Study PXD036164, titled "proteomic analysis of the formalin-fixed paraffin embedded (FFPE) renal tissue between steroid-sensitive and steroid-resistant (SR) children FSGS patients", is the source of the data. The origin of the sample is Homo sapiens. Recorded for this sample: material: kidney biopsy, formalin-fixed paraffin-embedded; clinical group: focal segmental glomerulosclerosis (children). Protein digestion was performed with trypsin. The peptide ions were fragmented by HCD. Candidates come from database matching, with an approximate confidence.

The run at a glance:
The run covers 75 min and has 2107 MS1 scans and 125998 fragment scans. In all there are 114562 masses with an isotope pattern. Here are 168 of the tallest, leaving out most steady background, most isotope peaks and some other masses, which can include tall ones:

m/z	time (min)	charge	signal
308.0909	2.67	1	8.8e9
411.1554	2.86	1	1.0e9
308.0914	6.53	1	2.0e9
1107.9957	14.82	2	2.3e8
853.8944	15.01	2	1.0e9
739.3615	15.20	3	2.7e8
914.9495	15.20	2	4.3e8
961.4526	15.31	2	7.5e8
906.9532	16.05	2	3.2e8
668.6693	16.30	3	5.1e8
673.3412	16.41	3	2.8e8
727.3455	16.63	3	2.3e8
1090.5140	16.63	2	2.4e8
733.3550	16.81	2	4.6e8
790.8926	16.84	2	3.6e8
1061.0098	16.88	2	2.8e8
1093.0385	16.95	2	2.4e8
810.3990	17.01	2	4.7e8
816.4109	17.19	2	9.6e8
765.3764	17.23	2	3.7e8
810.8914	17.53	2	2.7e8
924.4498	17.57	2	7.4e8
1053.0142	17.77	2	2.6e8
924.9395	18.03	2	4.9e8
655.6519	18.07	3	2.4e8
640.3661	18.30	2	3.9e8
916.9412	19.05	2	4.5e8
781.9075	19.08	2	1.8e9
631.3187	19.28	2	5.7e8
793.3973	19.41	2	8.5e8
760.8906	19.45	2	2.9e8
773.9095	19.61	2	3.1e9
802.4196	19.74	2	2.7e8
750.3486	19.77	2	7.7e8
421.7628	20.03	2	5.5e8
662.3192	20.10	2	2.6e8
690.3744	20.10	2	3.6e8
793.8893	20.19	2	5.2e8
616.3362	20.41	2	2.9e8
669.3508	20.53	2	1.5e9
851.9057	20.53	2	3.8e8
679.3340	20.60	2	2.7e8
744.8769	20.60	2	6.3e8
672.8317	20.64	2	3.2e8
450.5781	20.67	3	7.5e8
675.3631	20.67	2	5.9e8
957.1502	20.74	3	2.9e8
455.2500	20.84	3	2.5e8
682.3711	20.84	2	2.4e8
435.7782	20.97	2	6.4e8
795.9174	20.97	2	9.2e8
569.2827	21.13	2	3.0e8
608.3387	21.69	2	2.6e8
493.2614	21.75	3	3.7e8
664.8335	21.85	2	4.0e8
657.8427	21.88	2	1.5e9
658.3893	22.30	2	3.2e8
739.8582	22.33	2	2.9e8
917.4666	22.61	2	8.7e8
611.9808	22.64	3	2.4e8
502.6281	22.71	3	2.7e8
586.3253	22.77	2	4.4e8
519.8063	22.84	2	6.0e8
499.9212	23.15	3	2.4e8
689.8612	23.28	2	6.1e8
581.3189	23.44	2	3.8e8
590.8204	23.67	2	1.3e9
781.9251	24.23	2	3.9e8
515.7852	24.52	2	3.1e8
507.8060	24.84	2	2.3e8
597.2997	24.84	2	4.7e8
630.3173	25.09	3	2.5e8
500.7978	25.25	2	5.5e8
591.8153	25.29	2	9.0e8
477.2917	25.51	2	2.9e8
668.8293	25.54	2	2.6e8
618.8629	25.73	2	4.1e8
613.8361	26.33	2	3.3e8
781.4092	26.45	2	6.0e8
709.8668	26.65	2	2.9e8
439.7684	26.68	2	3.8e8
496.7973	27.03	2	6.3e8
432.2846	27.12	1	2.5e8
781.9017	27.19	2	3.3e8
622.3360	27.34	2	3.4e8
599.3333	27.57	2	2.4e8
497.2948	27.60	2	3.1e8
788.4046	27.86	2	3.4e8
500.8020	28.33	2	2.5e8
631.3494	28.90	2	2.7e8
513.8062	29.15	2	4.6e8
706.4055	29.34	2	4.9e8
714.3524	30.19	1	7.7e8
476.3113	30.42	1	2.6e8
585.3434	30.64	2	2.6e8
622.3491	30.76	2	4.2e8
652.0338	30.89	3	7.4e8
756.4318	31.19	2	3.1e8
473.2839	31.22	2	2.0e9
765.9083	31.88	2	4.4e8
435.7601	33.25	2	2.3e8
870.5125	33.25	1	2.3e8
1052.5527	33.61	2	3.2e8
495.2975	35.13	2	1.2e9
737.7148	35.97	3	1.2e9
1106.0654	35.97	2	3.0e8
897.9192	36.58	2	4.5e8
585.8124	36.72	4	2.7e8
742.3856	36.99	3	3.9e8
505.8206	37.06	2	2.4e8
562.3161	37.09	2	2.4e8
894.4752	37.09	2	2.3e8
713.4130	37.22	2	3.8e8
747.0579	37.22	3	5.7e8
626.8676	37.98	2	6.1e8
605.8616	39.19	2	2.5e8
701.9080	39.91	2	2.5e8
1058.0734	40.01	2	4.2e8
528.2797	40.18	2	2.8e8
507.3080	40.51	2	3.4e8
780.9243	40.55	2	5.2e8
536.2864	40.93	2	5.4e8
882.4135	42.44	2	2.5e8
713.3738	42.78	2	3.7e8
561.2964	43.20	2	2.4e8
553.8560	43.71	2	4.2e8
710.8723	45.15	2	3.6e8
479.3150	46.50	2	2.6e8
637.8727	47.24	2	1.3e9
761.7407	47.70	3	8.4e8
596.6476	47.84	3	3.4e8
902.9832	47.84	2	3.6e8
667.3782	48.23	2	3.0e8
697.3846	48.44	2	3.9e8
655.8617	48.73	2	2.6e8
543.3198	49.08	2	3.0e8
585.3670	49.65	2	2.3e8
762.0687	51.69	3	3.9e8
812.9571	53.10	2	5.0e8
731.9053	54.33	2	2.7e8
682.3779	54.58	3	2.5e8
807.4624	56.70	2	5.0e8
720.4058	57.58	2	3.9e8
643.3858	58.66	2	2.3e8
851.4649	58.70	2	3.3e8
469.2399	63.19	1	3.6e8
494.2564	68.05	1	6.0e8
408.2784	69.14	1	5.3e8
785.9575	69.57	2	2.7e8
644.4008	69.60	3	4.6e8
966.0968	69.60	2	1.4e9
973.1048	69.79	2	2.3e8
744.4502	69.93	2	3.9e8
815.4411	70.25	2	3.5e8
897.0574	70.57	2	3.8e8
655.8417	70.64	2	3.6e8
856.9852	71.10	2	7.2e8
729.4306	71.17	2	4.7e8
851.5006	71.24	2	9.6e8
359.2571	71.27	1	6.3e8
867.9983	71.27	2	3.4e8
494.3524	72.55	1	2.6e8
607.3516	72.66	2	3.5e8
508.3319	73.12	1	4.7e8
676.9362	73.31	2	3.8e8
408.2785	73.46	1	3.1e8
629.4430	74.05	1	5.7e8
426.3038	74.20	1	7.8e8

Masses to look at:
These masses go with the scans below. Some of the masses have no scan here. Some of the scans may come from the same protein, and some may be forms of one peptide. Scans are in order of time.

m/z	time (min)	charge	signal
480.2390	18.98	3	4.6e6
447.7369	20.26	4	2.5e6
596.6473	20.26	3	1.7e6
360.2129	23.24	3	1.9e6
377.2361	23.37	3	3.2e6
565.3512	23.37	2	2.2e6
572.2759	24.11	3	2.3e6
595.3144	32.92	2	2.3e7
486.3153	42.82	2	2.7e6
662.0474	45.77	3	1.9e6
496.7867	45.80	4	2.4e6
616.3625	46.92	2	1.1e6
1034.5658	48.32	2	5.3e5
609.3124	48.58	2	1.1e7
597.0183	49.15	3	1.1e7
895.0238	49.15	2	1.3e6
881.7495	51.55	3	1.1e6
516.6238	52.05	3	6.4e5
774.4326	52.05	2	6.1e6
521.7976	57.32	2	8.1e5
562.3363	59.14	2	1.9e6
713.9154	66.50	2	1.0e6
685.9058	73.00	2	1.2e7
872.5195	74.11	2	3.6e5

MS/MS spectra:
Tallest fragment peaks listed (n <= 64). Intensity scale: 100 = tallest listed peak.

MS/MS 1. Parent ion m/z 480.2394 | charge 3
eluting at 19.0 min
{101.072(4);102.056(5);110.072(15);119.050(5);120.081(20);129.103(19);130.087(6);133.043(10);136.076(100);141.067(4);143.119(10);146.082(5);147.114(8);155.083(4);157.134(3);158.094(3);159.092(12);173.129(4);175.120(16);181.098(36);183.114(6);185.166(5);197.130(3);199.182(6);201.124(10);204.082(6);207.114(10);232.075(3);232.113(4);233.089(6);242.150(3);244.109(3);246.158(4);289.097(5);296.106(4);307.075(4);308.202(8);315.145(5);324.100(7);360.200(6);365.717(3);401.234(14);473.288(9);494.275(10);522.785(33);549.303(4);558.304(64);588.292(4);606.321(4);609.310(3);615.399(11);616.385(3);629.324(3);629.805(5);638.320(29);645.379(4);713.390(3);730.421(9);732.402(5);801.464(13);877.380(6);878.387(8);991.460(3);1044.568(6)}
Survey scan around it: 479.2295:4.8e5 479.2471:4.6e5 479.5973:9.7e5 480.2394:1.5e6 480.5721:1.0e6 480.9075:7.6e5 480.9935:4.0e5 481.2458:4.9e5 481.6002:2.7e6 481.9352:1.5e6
Rank 1: YC(cam)AGWADK(me)IQGR
Confidence: 90%
Alternative assignments: none close
Matched peaks: 175.120 y1, 360.200 y3, 473.288 y4, 615.399 y5, 308.202 y5++, 730.421 y6, 365.717 y6++, 801.464 y7, 401.234 y7++, 494.275 y8++, 1044.568 y9, 522.785 y9++, 558.304 y10++, 638.320 y11++, 324.100 b2, 158.094 y1-NH3, 713.390 y6-NH3, 549.303 y10-H2O++, 629.805 y11-NH3++, 296.106 a2, 204.082 int(C(cam)A-CO), 232.075 int(C(cam)A), 242.150 int(IQ), 244.109 int(GW), 289.097 int(C(cam)AG), 315.145 int(AGW), 101.072 immonium Q, 133.043 immonium C(cam), 136.076 immonium Y, 159.092 immonium W

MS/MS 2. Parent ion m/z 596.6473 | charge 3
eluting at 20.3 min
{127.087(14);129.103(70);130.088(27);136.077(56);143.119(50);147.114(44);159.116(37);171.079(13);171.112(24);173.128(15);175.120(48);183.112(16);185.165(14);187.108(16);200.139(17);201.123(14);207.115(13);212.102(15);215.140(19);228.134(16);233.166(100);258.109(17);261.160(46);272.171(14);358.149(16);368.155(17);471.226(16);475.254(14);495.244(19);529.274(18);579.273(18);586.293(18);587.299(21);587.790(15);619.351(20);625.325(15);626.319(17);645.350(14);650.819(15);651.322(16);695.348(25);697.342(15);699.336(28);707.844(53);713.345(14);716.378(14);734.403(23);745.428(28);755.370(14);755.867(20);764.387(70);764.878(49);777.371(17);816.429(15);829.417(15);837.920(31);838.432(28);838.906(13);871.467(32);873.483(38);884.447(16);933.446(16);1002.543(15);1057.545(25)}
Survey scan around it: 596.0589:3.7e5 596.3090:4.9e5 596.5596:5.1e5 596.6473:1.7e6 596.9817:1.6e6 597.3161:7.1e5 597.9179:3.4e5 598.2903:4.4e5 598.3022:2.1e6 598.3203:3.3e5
Rank 1: IFINNEWHDSVSGK(me)K
Confidence: 65%
Alternative assignments: IFINNEWHD(me)SVSGKK (20%)
Matched peaks under the best match: 147.114 y1, 734.403 y7, 871.467 y8, 1057.545 y9, 529.274 y9++, 650.819 y11++, 707.844 y12++, 764.387 y13++, 837.920 y14++, 261.160 b2, 129.103 y1-H2O, 130.088 y1-NH3, 699.336 y12-NH3++, 755.370 y13-H2O++, 755.867 y13-NH3++, 829.417 y14-NH3++, 233.166 a2, 651.322 y11++ isotope

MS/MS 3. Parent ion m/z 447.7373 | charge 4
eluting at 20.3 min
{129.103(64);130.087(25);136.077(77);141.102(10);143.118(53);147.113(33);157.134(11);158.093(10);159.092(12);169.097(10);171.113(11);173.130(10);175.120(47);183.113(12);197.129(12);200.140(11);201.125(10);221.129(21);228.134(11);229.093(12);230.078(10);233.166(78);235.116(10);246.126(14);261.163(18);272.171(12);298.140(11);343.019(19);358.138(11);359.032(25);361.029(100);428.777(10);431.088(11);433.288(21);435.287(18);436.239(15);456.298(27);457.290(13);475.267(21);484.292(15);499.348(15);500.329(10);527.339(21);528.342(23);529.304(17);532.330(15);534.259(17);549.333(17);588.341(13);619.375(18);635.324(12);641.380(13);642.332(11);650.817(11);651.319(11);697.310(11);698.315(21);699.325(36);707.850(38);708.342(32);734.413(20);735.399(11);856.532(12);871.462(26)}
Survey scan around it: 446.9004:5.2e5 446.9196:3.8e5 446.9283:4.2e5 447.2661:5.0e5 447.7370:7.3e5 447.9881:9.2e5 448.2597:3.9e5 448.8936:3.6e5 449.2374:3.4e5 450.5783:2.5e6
Rank 1: IFINNEWHDSVSGK(me)K
Confidence: 85%
Alternative assignments: none close
Matched peaks: 147.113 y1, 433.288 y4, 619.375 y6, 734.413 y7, 871.462 y8, 436.239 y8++, 650.817 y11++, 707.850 y12++, 261.163 b2, 129.103 y1-H2O, 130.087 y1-NH3, 699.325 y12-NH3++, 233.166 a2, 358.138 int(NNE), 159.092 immonium W, 651.319 y11++ isotope

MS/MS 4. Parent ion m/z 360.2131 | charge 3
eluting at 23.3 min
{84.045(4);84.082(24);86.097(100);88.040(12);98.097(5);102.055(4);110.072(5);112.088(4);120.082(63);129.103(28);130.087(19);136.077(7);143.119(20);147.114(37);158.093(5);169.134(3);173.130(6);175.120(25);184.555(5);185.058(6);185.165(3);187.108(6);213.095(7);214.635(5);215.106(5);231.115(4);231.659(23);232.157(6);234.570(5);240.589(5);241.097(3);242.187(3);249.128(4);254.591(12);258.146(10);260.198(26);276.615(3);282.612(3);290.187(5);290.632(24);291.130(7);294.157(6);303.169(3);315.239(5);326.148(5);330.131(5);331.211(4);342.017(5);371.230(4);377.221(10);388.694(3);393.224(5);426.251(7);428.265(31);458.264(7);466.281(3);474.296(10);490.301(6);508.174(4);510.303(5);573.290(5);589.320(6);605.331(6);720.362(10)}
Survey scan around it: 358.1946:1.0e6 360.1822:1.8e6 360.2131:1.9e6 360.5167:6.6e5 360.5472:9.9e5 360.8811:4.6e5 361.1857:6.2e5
Rank 1: FK(me)SLDDVIK
Confidence: 90%
Alternative assignments: none close
Matched peaks: 147.114 y1, 260.198 y2, 474.296 y4, 589.320 y5, 466.281 y8++, 290.187 b2, 377.221 b3, 490.301 b4, 605.331 b5, 303.169 b5++, 720.362 b6, 129.103 y1-H2O, 130.087 y1-NH3, 242.187 y2-H2O, 187.108 int(DV-CO), 215.106 int(DV), 330.131 int(DDV), 458.264 int(K(me)SLD), 84.082 immonium K-NH3, 86.097 immonium L/I, 88.040 immonium D, 120.082 immonium F

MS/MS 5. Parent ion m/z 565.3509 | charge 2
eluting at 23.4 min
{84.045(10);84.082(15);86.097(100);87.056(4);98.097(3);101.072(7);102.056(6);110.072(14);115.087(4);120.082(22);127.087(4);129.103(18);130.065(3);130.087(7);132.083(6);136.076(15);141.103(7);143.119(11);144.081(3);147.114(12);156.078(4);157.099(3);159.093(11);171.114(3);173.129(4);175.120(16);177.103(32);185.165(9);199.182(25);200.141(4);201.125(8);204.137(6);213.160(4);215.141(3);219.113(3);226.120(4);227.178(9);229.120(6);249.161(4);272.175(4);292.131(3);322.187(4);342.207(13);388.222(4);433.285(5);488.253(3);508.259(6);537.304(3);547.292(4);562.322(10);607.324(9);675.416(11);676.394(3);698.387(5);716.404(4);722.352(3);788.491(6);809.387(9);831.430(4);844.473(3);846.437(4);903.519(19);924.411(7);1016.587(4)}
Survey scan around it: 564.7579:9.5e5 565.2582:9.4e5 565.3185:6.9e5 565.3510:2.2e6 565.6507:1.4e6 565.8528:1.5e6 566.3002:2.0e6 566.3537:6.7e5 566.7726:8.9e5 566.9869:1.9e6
Rank 1: ILDLIESGK(me)K
Confidence: 85%
Alternative assignments: none close
Matched peaks: 147.114 y1, 433.285 y4, 562.322 y5, 675.416 y6, 788.491 y7, 903.519 y8, 1016.587 y9, 227.178 b2, 342.207 b3, 129.103 y1-H2O, 130.087 y1-NH3, 199.182 a2, 84.045 immonium E-H2O, 84.082 immonium K-NH3, 86.097 immonium L/I, 102.056 immonium E

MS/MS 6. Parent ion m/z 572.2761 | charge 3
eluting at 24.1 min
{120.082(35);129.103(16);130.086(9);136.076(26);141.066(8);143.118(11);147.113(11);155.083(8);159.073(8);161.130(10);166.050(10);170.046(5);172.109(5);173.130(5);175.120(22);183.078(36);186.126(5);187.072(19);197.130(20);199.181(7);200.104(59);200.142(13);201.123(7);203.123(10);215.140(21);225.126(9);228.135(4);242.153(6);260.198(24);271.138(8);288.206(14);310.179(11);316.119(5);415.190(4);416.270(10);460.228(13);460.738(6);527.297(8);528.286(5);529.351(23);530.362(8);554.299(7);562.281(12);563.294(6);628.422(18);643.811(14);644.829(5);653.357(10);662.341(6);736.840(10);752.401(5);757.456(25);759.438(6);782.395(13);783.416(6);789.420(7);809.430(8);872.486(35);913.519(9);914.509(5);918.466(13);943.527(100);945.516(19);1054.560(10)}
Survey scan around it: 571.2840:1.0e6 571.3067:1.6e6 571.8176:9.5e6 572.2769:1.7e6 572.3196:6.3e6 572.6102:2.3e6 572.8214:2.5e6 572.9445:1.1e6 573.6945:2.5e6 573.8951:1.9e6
Rank 1: ELGEYGFHEYTE(me)VK
Confidence: 35%
Alternative assignments: ELGEYGFHEYTEVK(me) (10%)
Matched peaks under the best match: 147.113 y1, 653.357 y5, 782.395 y6, 460.228 y7++, 562.281 y9++, 643.811 y10++, 736.840 y12++, 129.103 y1-H2O, 130.086 y1-NH3, 225.126 b2-H2O, 215.140 a2, 120.082 immonium F, 136.076 immonium Y

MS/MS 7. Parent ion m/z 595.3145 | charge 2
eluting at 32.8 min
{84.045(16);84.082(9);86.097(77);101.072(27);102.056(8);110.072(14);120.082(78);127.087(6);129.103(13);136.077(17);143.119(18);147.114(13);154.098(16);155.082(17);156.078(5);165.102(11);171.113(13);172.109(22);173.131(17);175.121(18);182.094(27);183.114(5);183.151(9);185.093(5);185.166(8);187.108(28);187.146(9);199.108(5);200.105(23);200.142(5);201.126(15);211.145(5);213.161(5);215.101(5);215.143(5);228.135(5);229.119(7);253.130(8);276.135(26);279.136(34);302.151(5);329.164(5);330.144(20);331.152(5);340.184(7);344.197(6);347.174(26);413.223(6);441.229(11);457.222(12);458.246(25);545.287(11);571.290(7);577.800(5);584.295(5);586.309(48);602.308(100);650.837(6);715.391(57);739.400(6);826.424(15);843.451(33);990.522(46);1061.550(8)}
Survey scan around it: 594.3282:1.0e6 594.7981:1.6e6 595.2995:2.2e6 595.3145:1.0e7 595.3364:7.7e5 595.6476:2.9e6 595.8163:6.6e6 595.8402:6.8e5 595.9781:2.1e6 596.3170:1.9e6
Rank 1: QAFQIGSPWR
Confidence: 99%
Alternative assignments: none close
Matched peaks: 175.121 y1, 458.246 y3, 545.287 y4, 602.308 y5, 715.391 y6, 843.451 y7, 990.522 y8, 1061.550 y9, 200.105 b2, 347.174 b3, 441.229 y3-NH3, 584.295 y5-H2O, 826.424 y7-NH3, 413.223 y7-H2O++, 182.094 b2-H2O, 329.164 b3-H2O, 330.144 b3-NH3, 457.222 b4-H2O, 571.290 b5-NH3, 101.072 a1, 172.109 a2, 586.309 precursor-H2O++, 143.119 int(IG-CO), 171.113 int(IG), 185.093 int(SP), 276.135 int(FQ), 84.045 immonium Q-NH3, 86.097 immonium L/I, 120.082 immonium F

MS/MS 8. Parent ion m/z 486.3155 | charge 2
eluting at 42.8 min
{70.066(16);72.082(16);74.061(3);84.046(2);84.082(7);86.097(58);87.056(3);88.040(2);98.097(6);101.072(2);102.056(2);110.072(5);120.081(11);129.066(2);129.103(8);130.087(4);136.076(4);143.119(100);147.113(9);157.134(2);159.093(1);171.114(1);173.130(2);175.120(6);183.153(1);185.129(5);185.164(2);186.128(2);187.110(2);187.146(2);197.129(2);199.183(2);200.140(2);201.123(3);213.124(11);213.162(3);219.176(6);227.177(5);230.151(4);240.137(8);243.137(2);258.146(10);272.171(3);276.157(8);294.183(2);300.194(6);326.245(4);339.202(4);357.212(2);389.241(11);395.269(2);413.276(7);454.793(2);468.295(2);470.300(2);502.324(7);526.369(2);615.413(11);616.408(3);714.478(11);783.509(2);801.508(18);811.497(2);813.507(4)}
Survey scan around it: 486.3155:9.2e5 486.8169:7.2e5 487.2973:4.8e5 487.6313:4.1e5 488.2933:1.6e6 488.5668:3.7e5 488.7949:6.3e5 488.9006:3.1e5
Rank 1: KEVILLEK
Confidence: 99%
Alternative assignments: none close
Matched peaks: 147.113 y1, 276.157 y2, 389.241 y3, 502.324 y4, 615.413 y5, 714.478 y6, 258.146 b2, 357.212 b3, 470.300 b4, 129.103 y1-H2O, 130.087 y1-NH3, 240.137 b2-H2O, 339.202 b3-H2O, 230.151 a2, 326.245 int(VIL), 72.082 immonium V, 84.046 immonium E-H2O, 84.082 immonium K-NH3, 86.097 immonium L/I, 102.056 immonium E

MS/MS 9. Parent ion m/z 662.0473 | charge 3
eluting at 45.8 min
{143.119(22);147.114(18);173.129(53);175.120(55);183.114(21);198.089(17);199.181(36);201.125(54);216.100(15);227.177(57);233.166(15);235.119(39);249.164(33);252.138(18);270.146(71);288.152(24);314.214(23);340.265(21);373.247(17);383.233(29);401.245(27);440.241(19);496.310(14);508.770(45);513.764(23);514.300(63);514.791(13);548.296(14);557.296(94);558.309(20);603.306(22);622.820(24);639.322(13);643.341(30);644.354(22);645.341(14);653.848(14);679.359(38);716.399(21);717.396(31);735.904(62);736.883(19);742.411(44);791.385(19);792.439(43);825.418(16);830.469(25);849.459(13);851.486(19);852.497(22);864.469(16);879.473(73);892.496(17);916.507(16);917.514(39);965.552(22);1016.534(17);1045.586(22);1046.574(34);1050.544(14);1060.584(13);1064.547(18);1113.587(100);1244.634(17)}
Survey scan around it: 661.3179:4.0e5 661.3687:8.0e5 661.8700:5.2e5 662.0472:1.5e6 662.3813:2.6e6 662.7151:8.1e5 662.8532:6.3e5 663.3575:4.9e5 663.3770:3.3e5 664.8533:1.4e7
Rank 1: LSSLIILMPHHVEPLER
Confidence: 99%
Alternative assignments: none close
Matched peaks: 175.120 y1, 514.300 y4, 643.341 y5, 742.411 y6, 879.473 y7, 440.241 y7++, 1016.534 y8, 508.770 y8++, 1113.587 y9, 557.296 y9++, 1244.634 y10, 622.820 y10++, 679.359 y11++, 792.439 y13++, 892.496 y15++, 201.125 b2, 288.152 b3, 401.245 b4, 735.904 b13++, 548.296 y9-H2O++, 183.114 b2-H2O, 270.146 b3-H2O, 383.233 b4-H2O, 496.310 b5-H2O, 173.129 a2, 373.247 a4, 199.181 int(LI-CO), 227.177 int(LI), 235.119 int(PH)

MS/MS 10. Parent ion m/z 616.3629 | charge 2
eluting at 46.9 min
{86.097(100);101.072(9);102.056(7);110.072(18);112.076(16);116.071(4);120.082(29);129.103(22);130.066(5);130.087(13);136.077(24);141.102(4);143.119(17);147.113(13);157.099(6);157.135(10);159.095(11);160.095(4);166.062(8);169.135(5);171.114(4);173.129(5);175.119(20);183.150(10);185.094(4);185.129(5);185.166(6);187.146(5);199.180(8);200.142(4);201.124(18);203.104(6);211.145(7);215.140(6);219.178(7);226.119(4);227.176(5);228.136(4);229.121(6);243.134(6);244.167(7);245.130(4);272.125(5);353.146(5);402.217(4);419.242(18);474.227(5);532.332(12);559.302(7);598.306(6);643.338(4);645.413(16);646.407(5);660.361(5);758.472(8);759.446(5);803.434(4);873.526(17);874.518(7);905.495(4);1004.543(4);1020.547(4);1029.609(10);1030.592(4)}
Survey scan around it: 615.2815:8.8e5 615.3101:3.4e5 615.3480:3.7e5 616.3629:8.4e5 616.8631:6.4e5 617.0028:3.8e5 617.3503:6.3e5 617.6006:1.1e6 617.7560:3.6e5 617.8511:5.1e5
Rank 1: TTK(fo)DIILPFR
Confidence: 90%
Alternative assignments: none close
Matched peaks: 175.119 y1, 419.242 y3, 532.332 y4, 645.413 y5, 873.526 y7, 1029.609 y8, 203.104 b2, 474.227 b4, 402.217 y3-NH3, 185.094 b2-H2O, 86.097 immonium L/I, 120.082 immonium F

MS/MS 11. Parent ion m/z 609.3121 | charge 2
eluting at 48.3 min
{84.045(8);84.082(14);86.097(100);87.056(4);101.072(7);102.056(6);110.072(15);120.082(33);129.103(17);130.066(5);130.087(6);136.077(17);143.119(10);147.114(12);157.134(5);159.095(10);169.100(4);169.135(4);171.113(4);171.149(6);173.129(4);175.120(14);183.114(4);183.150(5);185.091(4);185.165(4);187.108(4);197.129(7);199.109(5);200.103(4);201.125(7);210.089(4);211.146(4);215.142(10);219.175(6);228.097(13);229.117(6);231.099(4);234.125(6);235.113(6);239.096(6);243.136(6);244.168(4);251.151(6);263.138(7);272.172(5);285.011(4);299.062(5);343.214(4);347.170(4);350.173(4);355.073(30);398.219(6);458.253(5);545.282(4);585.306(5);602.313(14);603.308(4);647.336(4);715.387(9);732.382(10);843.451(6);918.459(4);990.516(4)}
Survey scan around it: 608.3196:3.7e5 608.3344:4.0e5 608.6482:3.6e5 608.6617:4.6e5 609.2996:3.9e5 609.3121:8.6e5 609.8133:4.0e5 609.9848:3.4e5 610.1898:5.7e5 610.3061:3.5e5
Compared with scan 7, the neutral mass is about 28.00 Da heavier. Shared peaks include that scan's y1, y3, y4, y5, y6, y7 and y8. Shifted by that mass: scan 7's b2 to 228.097.
Rank 1: (fo)-QAFQIGSPWR
Confidence: 85%
Alternative assignments: none close
Matched peaks: 175.120 y1, 458.253 y3, 545.282 y4, 602.313 y5, 715.387 y6, 843.451 y7, 990.516 y8, 228.097 b2, 210.089 b2-H2O, 200.103 a2, 347.170 a3, 84.045 immonium Q-NH3, 86.097 immonium L/I, 101.072 immonium Q, 120.082 immonium F

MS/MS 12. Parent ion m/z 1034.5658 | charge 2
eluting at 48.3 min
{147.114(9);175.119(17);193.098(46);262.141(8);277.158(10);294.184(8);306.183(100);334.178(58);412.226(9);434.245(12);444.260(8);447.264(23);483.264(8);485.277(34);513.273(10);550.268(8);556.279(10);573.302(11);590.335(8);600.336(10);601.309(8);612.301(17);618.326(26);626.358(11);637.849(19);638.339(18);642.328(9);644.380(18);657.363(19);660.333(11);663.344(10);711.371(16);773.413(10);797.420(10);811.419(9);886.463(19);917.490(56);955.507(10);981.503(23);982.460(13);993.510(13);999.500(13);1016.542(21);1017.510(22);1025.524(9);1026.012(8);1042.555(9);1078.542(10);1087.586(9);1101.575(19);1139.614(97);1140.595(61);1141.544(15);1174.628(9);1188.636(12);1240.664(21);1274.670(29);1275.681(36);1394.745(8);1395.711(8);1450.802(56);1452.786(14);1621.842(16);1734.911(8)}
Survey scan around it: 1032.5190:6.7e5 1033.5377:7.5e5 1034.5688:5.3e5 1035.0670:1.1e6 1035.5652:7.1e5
Rank 1: (cam)-YILGNPLTPGVTQGPQIDK
Confidence: 70%
Alternative assignments: none close
Matched peaks: 147.114 y1, 262.141 y2, 600.336 y5, 657.363 y6, 886.463 y8, 1042.555 y10, 1139.614 y11, 1240.664 y12, 1450.802 y14, 1621.842 y16, 811.419 y16++, 1734.911 y17, 334.178 b2, 447.264 b3, 618.326 b5, 485.277 y4-H2O, 1025.524 y10-NH3, 513.273 y10-NH3++, 601.309 b5-NH3, 1394.745 b13-NH3, 193.098 a1, 306.183 a2, 590.335 a5

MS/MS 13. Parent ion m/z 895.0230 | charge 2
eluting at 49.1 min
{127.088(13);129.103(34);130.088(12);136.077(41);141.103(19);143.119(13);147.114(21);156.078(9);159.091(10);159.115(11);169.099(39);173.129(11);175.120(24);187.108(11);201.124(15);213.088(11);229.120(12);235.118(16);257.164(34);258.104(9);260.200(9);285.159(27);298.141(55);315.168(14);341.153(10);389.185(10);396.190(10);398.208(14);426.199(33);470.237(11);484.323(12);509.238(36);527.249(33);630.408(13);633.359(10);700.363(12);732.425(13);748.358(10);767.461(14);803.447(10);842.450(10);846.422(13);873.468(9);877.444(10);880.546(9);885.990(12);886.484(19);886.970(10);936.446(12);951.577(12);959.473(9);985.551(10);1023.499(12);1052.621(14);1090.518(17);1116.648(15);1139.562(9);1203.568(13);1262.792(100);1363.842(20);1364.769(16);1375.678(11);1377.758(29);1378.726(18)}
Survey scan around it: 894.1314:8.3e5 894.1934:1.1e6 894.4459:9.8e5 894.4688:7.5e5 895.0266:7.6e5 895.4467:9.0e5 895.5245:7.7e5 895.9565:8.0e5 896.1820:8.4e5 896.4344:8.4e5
Rank 1: PAEQTPLTALHVASLIK
Confidence: 99%
Alternative assignments: none close
Matched peaks: 147.114 y1, 260.200 y2, 1262.792 y12, 1363.842 y13, 169.099 b2, 298.141 b3, 426.199 b4, 527.249 b5, 129.103 y1-H2O, 130.088 y1-NH3, 509.238 b5-H2O, 700.363 b14-NH3++, 141.103 a2, 398.208 a4

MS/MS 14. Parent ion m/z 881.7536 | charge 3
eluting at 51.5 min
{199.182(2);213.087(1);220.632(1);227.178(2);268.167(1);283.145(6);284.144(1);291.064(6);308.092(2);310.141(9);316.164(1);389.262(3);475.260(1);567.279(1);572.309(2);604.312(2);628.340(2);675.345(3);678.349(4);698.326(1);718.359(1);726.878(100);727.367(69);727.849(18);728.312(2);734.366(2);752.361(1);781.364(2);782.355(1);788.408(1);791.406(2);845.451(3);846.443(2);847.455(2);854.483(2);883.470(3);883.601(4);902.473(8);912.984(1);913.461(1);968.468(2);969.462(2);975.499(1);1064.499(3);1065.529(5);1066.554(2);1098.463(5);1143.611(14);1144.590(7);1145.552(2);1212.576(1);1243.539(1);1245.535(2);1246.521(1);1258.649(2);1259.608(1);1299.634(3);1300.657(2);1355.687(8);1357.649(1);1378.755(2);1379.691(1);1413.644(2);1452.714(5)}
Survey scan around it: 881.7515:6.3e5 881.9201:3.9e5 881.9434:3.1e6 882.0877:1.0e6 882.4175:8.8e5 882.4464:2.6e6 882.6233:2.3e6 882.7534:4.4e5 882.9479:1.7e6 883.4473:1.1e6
Rank 1: TPAPAEGQC(cam)ADFVSFYGGLAETAQR
Confidence: 90%
Alternative assignments: none close
Matched peaks: 475.260 y4, 604.312 y5, 675.345 y6, 845.451 y8, 902.473 y9, 1065.529 y10, 1299.634 y12, 567.279 b6, 752.361 b8, 1098.463 b11, 1245.535 b12
Further peaks fit a co-eluting peptide: FYPPDPAQLTEDITR/2 at m/z 881.94, with 734.366 y6, 847.455 y7, 1143.611 y10, 1259.608 b11, 1355.687 y12

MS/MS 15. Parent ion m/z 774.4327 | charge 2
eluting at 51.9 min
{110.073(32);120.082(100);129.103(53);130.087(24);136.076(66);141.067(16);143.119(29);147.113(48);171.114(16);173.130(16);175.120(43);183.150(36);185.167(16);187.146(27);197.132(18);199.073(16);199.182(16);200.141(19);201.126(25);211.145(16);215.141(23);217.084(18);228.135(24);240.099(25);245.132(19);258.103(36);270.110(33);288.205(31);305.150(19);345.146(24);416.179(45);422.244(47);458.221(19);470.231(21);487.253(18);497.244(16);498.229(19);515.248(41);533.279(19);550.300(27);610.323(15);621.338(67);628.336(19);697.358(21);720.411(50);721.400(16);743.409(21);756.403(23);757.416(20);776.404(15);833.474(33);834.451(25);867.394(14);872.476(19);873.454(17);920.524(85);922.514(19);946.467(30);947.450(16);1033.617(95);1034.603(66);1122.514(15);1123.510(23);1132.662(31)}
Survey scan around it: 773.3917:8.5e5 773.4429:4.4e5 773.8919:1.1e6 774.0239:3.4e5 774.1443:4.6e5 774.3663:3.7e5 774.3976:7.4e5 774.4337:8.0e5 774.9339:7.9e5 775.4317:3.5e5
Rank 1: ASEQVLSLVAQFQK
Confidence: 99%
Alternative assignments: none close
Matched peaks: 147.113 y1, 422.244 y3, 550.300 y4, 621.338 y5, 720.411 y6, 833.474 y7, 920.524 y8, 1033.617 y9, 1132.662 y10, 416.179 b4, 515.248 b5, 628.336 b6, 129.103 y1-H2O, 130.087 y1-NH3, 533.279 y4-NH3, 141.067 b2-H2O, 270.110 b3-H2O, 497.244 b5-H2O, 498.229 b5-NH3, 610.323 b6-H2O, 697.358 b7-H2O, 487.253 a5, 143.119 int(VA-CO), 171.114 int(VA), 173.130 int(LS-CO), 199.073 int(SE-H2O), 200.141 int(QV-CO), 201.126 int(LS), 217.084 int(SE), 228.135 int(QV), 120.082 immonium F

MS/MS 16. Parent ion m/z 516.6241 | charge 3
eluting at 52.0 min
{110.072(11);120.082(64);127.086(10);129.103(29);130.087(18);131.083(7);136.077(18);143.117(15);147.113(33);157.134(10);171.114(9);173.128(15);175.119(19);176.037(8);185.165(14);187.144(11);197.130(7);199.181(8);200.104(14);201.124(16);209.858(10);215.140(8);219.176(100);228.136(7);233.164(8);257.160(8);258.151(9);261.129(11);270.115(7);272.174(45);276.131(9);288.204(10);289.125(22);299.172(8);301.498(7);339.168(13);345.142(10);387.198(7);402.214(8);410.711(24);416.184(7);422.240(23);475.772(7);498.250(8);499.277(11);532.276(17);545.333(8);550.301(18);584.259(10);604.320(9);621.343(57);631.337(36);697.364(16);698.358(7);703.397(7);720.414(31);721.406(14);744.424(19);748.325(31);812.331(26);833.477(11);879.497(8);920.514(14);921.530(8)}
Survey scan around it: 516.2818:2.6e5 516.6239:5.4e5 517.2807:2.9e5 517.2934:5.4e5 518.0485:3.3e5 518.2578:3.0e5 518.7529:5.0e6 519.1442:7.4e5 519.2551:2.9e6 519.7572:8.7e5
Same neutral mass as scan 15, at another charge and at about the same time. Recurring here: scan 15's b4, y1, y3, y4, y5, y6, y7 and y8.
Rank 1: ASEQVLSLVAQFQK
Confidence: 99%
Alternative assignments: none close
Matched peaks: 147.113 y1, 422.240 y3, 550.301 y4, 621.343 y5, 720.414 y6, 833.477 y7, 920.514 y8, 416.184 b4, 129.103 y1-H2O, 130.087 y1-NH3, 257.160 y2-H2O, 604.320 y5-NH3, 697.364 b7-H2O, 131.083 a2, 299.172 int(VAQ), 345.142 int(SEQ), 120.082 immonium F

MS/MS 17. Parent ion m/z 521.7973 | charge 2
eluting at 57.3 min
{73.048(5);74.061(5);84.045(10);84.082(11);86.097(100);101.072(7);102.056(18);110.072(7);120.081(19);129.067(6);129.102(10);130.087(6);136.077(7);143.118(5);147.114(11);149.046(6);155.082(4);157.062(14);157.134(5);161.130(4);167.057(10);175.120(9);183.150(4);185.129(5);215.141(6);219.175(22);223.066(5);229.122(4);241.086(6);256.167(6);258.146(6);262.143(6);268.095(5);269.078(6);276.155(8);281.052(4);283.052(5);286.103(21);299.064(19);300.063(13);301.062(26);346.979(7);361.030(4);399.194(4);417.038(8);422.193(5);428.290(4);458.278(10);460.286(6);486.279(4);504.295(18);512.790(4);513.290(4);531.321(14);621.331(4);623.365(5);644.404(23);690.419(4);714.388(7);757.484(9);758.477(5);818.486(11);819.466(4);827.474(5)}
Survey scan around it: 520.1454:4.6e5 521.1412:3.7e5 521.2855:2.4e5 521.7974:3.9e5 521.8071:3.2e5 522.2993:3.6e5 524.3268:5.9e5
Rank 1: (fo)-QEILAALEK
Confidence: 90%
Alternative assignments: none close
Matched peaks: 147.114 y1, 276.155 y2, 460.286 y4, 531.321 y5, 644.404 y6, 757.484 y7, 157.062 b1, 286.103 b2, 399.194 b3, 129.102 y1-H2O, 130.087 y1-NH3, 258.146 y2-H2O, 268.095 b2-H2O, 269.078 b2-NH3, 129.067 a1, 512.790 precursor-H2O++, 513.290 precursor-NH3++, 256.167 int(LAA), 84.045 immonium E-H2O, 84.082 immonium K-NH3, 86.097 immonium L/I, 101.072 immonium Q, 102.056 immonium E

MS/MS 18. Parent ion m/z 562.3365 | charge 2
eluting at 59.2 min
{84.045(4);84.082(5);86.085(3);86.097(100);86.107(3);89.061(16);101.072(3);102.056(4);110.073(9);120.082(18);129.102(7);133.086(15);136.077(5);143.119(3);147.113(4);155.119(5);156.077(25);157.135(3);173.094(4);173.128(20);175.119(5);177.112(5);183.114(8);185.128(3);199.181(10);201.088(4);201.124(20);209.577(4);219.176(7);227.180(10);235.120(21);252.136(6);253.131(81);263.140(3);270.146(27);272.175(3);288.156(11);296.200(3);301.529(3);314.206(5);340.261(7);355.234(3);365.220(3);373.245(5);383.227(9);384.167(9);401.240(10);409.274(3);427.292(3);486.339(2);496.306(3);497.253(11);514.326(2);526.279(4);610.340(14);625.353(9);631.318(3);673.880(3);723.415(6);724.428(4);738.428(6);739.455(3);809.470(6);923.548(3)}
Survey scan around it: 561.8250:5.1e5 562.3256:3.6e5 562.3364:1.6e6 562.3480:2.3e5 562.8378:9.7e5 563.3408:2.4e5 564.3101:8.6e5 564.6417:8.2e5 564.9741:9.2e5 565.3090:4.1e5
Relative to scan 9, the neutral mass is about 860.46 Da lighter. Recurring here: that scan's b2, b3 and b4. Moved by the same mass: that scan's y8 to 156.077 (y1 here), y9 to 253.131 (y2 here), y10 to 384.167 (y3 here).
Rank 1: LSSLIILMPH
Confidence: 99%
Alternative assignments: none close
Matched peaks: 156.077 y1, 253.131 y2, 384.167 y3, 497.253 y4, 610.340 y5, 723.415 y6, 923.548 y8, 201.124 b2, 288.156 b3, 401.240 b4, 514.326 b5, 235.120 y2-H2O, 183.114 b2-H2O, 270.146 b3-H2O, 383.227 b4-H2O, 173.128 a2, 373.245 a4, 296.200 int(SLI-H2O), 314.206 int(SLI), 340.261 int(LII), 427.292 int(SLII), 86.097 immonium L/I, 110.073 immonium H

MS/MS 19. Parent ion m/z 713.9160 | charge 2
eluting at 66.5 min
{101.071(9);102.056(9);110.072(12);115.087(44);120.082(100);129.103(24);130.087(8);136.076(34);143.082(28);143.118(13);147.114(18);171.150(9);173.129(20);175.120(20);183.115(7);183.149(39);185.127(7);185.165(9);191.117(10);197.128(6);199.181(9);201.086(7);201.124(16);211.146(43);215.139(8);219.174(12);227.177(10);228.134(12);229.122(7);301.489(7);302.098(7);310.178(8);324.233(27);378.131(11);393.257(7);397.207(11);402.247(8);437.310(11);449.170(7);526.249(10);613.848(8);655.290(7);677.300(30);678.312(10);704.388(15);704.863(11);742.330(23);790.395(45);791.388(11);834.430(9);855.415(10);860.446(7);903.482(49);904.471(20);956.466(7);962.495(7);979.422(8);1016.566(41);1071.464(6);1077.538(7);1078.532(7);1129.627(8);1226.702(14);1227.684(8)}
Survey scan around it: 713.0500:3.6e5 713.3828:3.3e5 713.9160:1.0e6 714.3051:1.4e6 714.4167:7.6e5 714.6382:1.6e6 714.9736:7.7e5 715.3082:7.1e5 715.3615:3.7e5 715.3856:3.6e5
Rank 1: SLPLLLIC(cam)DNLR
Confidence: 99%
Alternative assignments: none close
Matched peaks: 175.120 y1, 402.247 y3, 677.300 y5, 790.395 y6, 903.482 y7, 1016.566 y8, 1129.627 y9, 1226.702 y10, 613.848 y10++, 201.124 b2, 183.115 b2-H2O, 393.257 b4-H2O, 173.129 a2, 324.233 int(LPL)

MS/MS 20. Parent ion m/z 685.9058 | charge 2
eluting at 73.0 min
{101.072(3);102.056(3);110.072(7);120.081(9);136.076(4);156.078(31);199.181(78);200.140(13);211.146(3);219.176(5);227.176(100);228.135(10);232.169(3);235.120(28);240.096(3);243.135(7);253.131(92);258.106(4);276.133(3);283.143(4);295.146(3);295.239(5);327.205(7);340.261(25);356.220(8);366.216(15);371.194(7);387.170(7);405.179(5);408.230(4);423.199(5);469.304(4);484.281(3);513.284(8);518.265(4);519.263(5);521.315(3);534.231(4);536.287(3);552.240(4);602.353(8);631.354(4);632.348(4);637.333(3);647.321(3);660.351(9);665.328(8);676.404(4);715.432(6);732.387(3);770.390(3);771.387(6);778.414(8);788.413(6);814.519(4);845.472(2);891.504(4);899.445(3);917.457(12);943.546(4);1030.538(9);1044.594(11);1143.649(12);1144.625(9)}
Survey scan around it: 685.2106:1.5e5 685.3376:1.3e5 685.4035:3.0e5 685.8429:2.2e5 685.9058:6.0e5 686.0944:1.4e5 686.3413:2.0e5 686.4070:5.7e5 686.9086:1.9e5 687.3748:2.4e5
Rank 1: NLVTEVLGALE(me)AK
Confidence: 25%
Alternative assignments: NLVTEVLGALEAK(me) (10%)
Matched peaks under the best match: 602.353 y6, 715.432 y7, 814.519 y8, 943.546 y9, 1044.594 y10, 1143.649 y11, 228.135 b2, 327.205 b3, 200.140 a2, 102.056 immonium E

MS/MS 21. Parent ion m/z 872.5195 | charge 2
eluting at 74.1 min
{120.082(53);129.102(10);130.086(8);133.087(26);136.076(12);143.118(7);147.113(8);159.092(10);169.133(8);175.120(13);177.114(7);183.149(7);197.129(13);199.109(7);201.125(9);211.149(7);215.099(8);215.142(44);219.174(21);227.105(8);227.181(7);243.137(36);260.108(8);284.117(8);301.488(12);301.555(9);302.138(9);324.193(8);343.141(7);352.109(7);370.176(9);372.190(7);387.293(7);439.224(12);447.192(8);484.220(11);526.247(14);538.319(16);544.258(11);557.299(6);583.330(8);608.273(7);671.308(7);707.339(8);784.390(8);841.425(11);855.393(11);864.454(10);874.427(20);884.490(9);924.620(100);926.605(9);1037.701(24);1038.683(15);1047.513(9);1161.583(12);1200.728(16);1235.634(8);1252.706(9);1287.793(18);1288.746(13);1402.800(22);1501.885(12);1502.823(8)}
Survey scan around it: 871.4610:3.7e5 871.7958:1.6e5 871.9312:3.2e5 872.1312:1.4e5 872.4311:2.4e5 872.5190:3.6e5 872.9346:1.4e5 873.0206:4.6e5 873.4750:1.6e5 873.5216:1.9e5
Rank 1: no peptide assigned

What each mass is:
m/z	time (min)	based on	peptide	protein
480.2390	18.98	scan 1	YC(cam)AGWADK(me)IQGR	ALDH1A1
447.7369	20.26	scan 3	IFINNEWHDSVSGK(me)K	ALDH1A1
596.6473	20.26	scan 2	IFINNEWHDSVSGK(me)K (site uncertain)	ALDH1A1
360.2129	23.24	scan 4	FK(me)SLDDVIK	ALDH1A1
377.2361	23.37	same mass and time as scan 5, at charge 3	ILDLIESGK(me)K	ALDH1A1
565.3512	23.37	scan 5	ILDLIESGK(me)K	ALDH1A1
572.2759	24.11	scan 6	ELGEYGFHEYTE(me)VK (only a guess)	ALDH1A1, if the peptide is right
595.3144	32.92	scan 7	QAFQIGSPWR	ALDH1A1
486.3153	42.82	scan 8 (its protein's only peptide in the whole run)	KEVILLEK	NEK5 (rests on one peptide)
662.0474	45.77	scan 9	LSSLIILMPHHVEPLER	SERPINH1
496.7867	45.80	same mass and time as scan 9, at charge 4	LSSLIILMPHHVEPLER	SERPINH1
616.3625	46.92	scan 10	TTK(fo)DIILPFR	AP2M1
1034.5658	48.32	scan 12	(cam)-YILGNPLTPGVTQGPQIDK (uncertain)	ALDH1A1, if the peptide is right
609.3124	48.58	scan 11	(fo)-QAFQIGSPWR	ALDH1A1
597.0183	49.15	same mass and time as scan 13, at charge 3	PAEQTPLTALHVASLIK	ALDH1A1
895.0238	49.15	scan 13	PAEQTPLTALHVASLIK	ALDH1A1
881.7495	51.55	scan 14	TPAPAEGQC(cam)ADFVSFYGGLAETAQR	MLYCD
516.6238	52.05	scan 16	ASEQVLSLVAQFQK	MLYCD
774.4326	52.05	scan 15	ASEQVLSLVAQFQK	MLYCD
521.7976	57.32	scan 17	(fo)-QEILAALEK	PSAP
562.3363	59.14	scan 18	LSSLIILMPH	SERPINH1
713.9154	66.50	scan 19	SLPLLLIC(cam)DNLR	MRM3
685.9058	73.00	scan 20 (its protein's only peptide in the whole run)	NLVTEVLGALE(me)AK (only a guess)	REEP6, if the peptide is right (rests on one peptide)
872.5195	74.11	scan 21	unlabelled	-

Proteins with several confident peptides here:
- Scans 1, 2, 3, 4, 5, 7, 11 and 13: 6 peptides of Aldehyde dehydrogenase 1A1 (ALDH1A1, P00352). These scans cover residues 23-37, 69-78, 132-143, 194-210, 354-363 and 411-419 of its 501 residues. Scans 6 and 12 may belong here too.
- Scans 9 and 18: 2 peptides of Serpin H1 (SERPINH1, P50454). These scans cover residues 264-280 of its 418 residues.
- Scans 14, 15 and 16: 2 peptides of Malonyl-CoA decarboxylase, mitochondrial (MLYCD, O95822). These scans cover residues 60-84 and 476-489 of its 493 residues.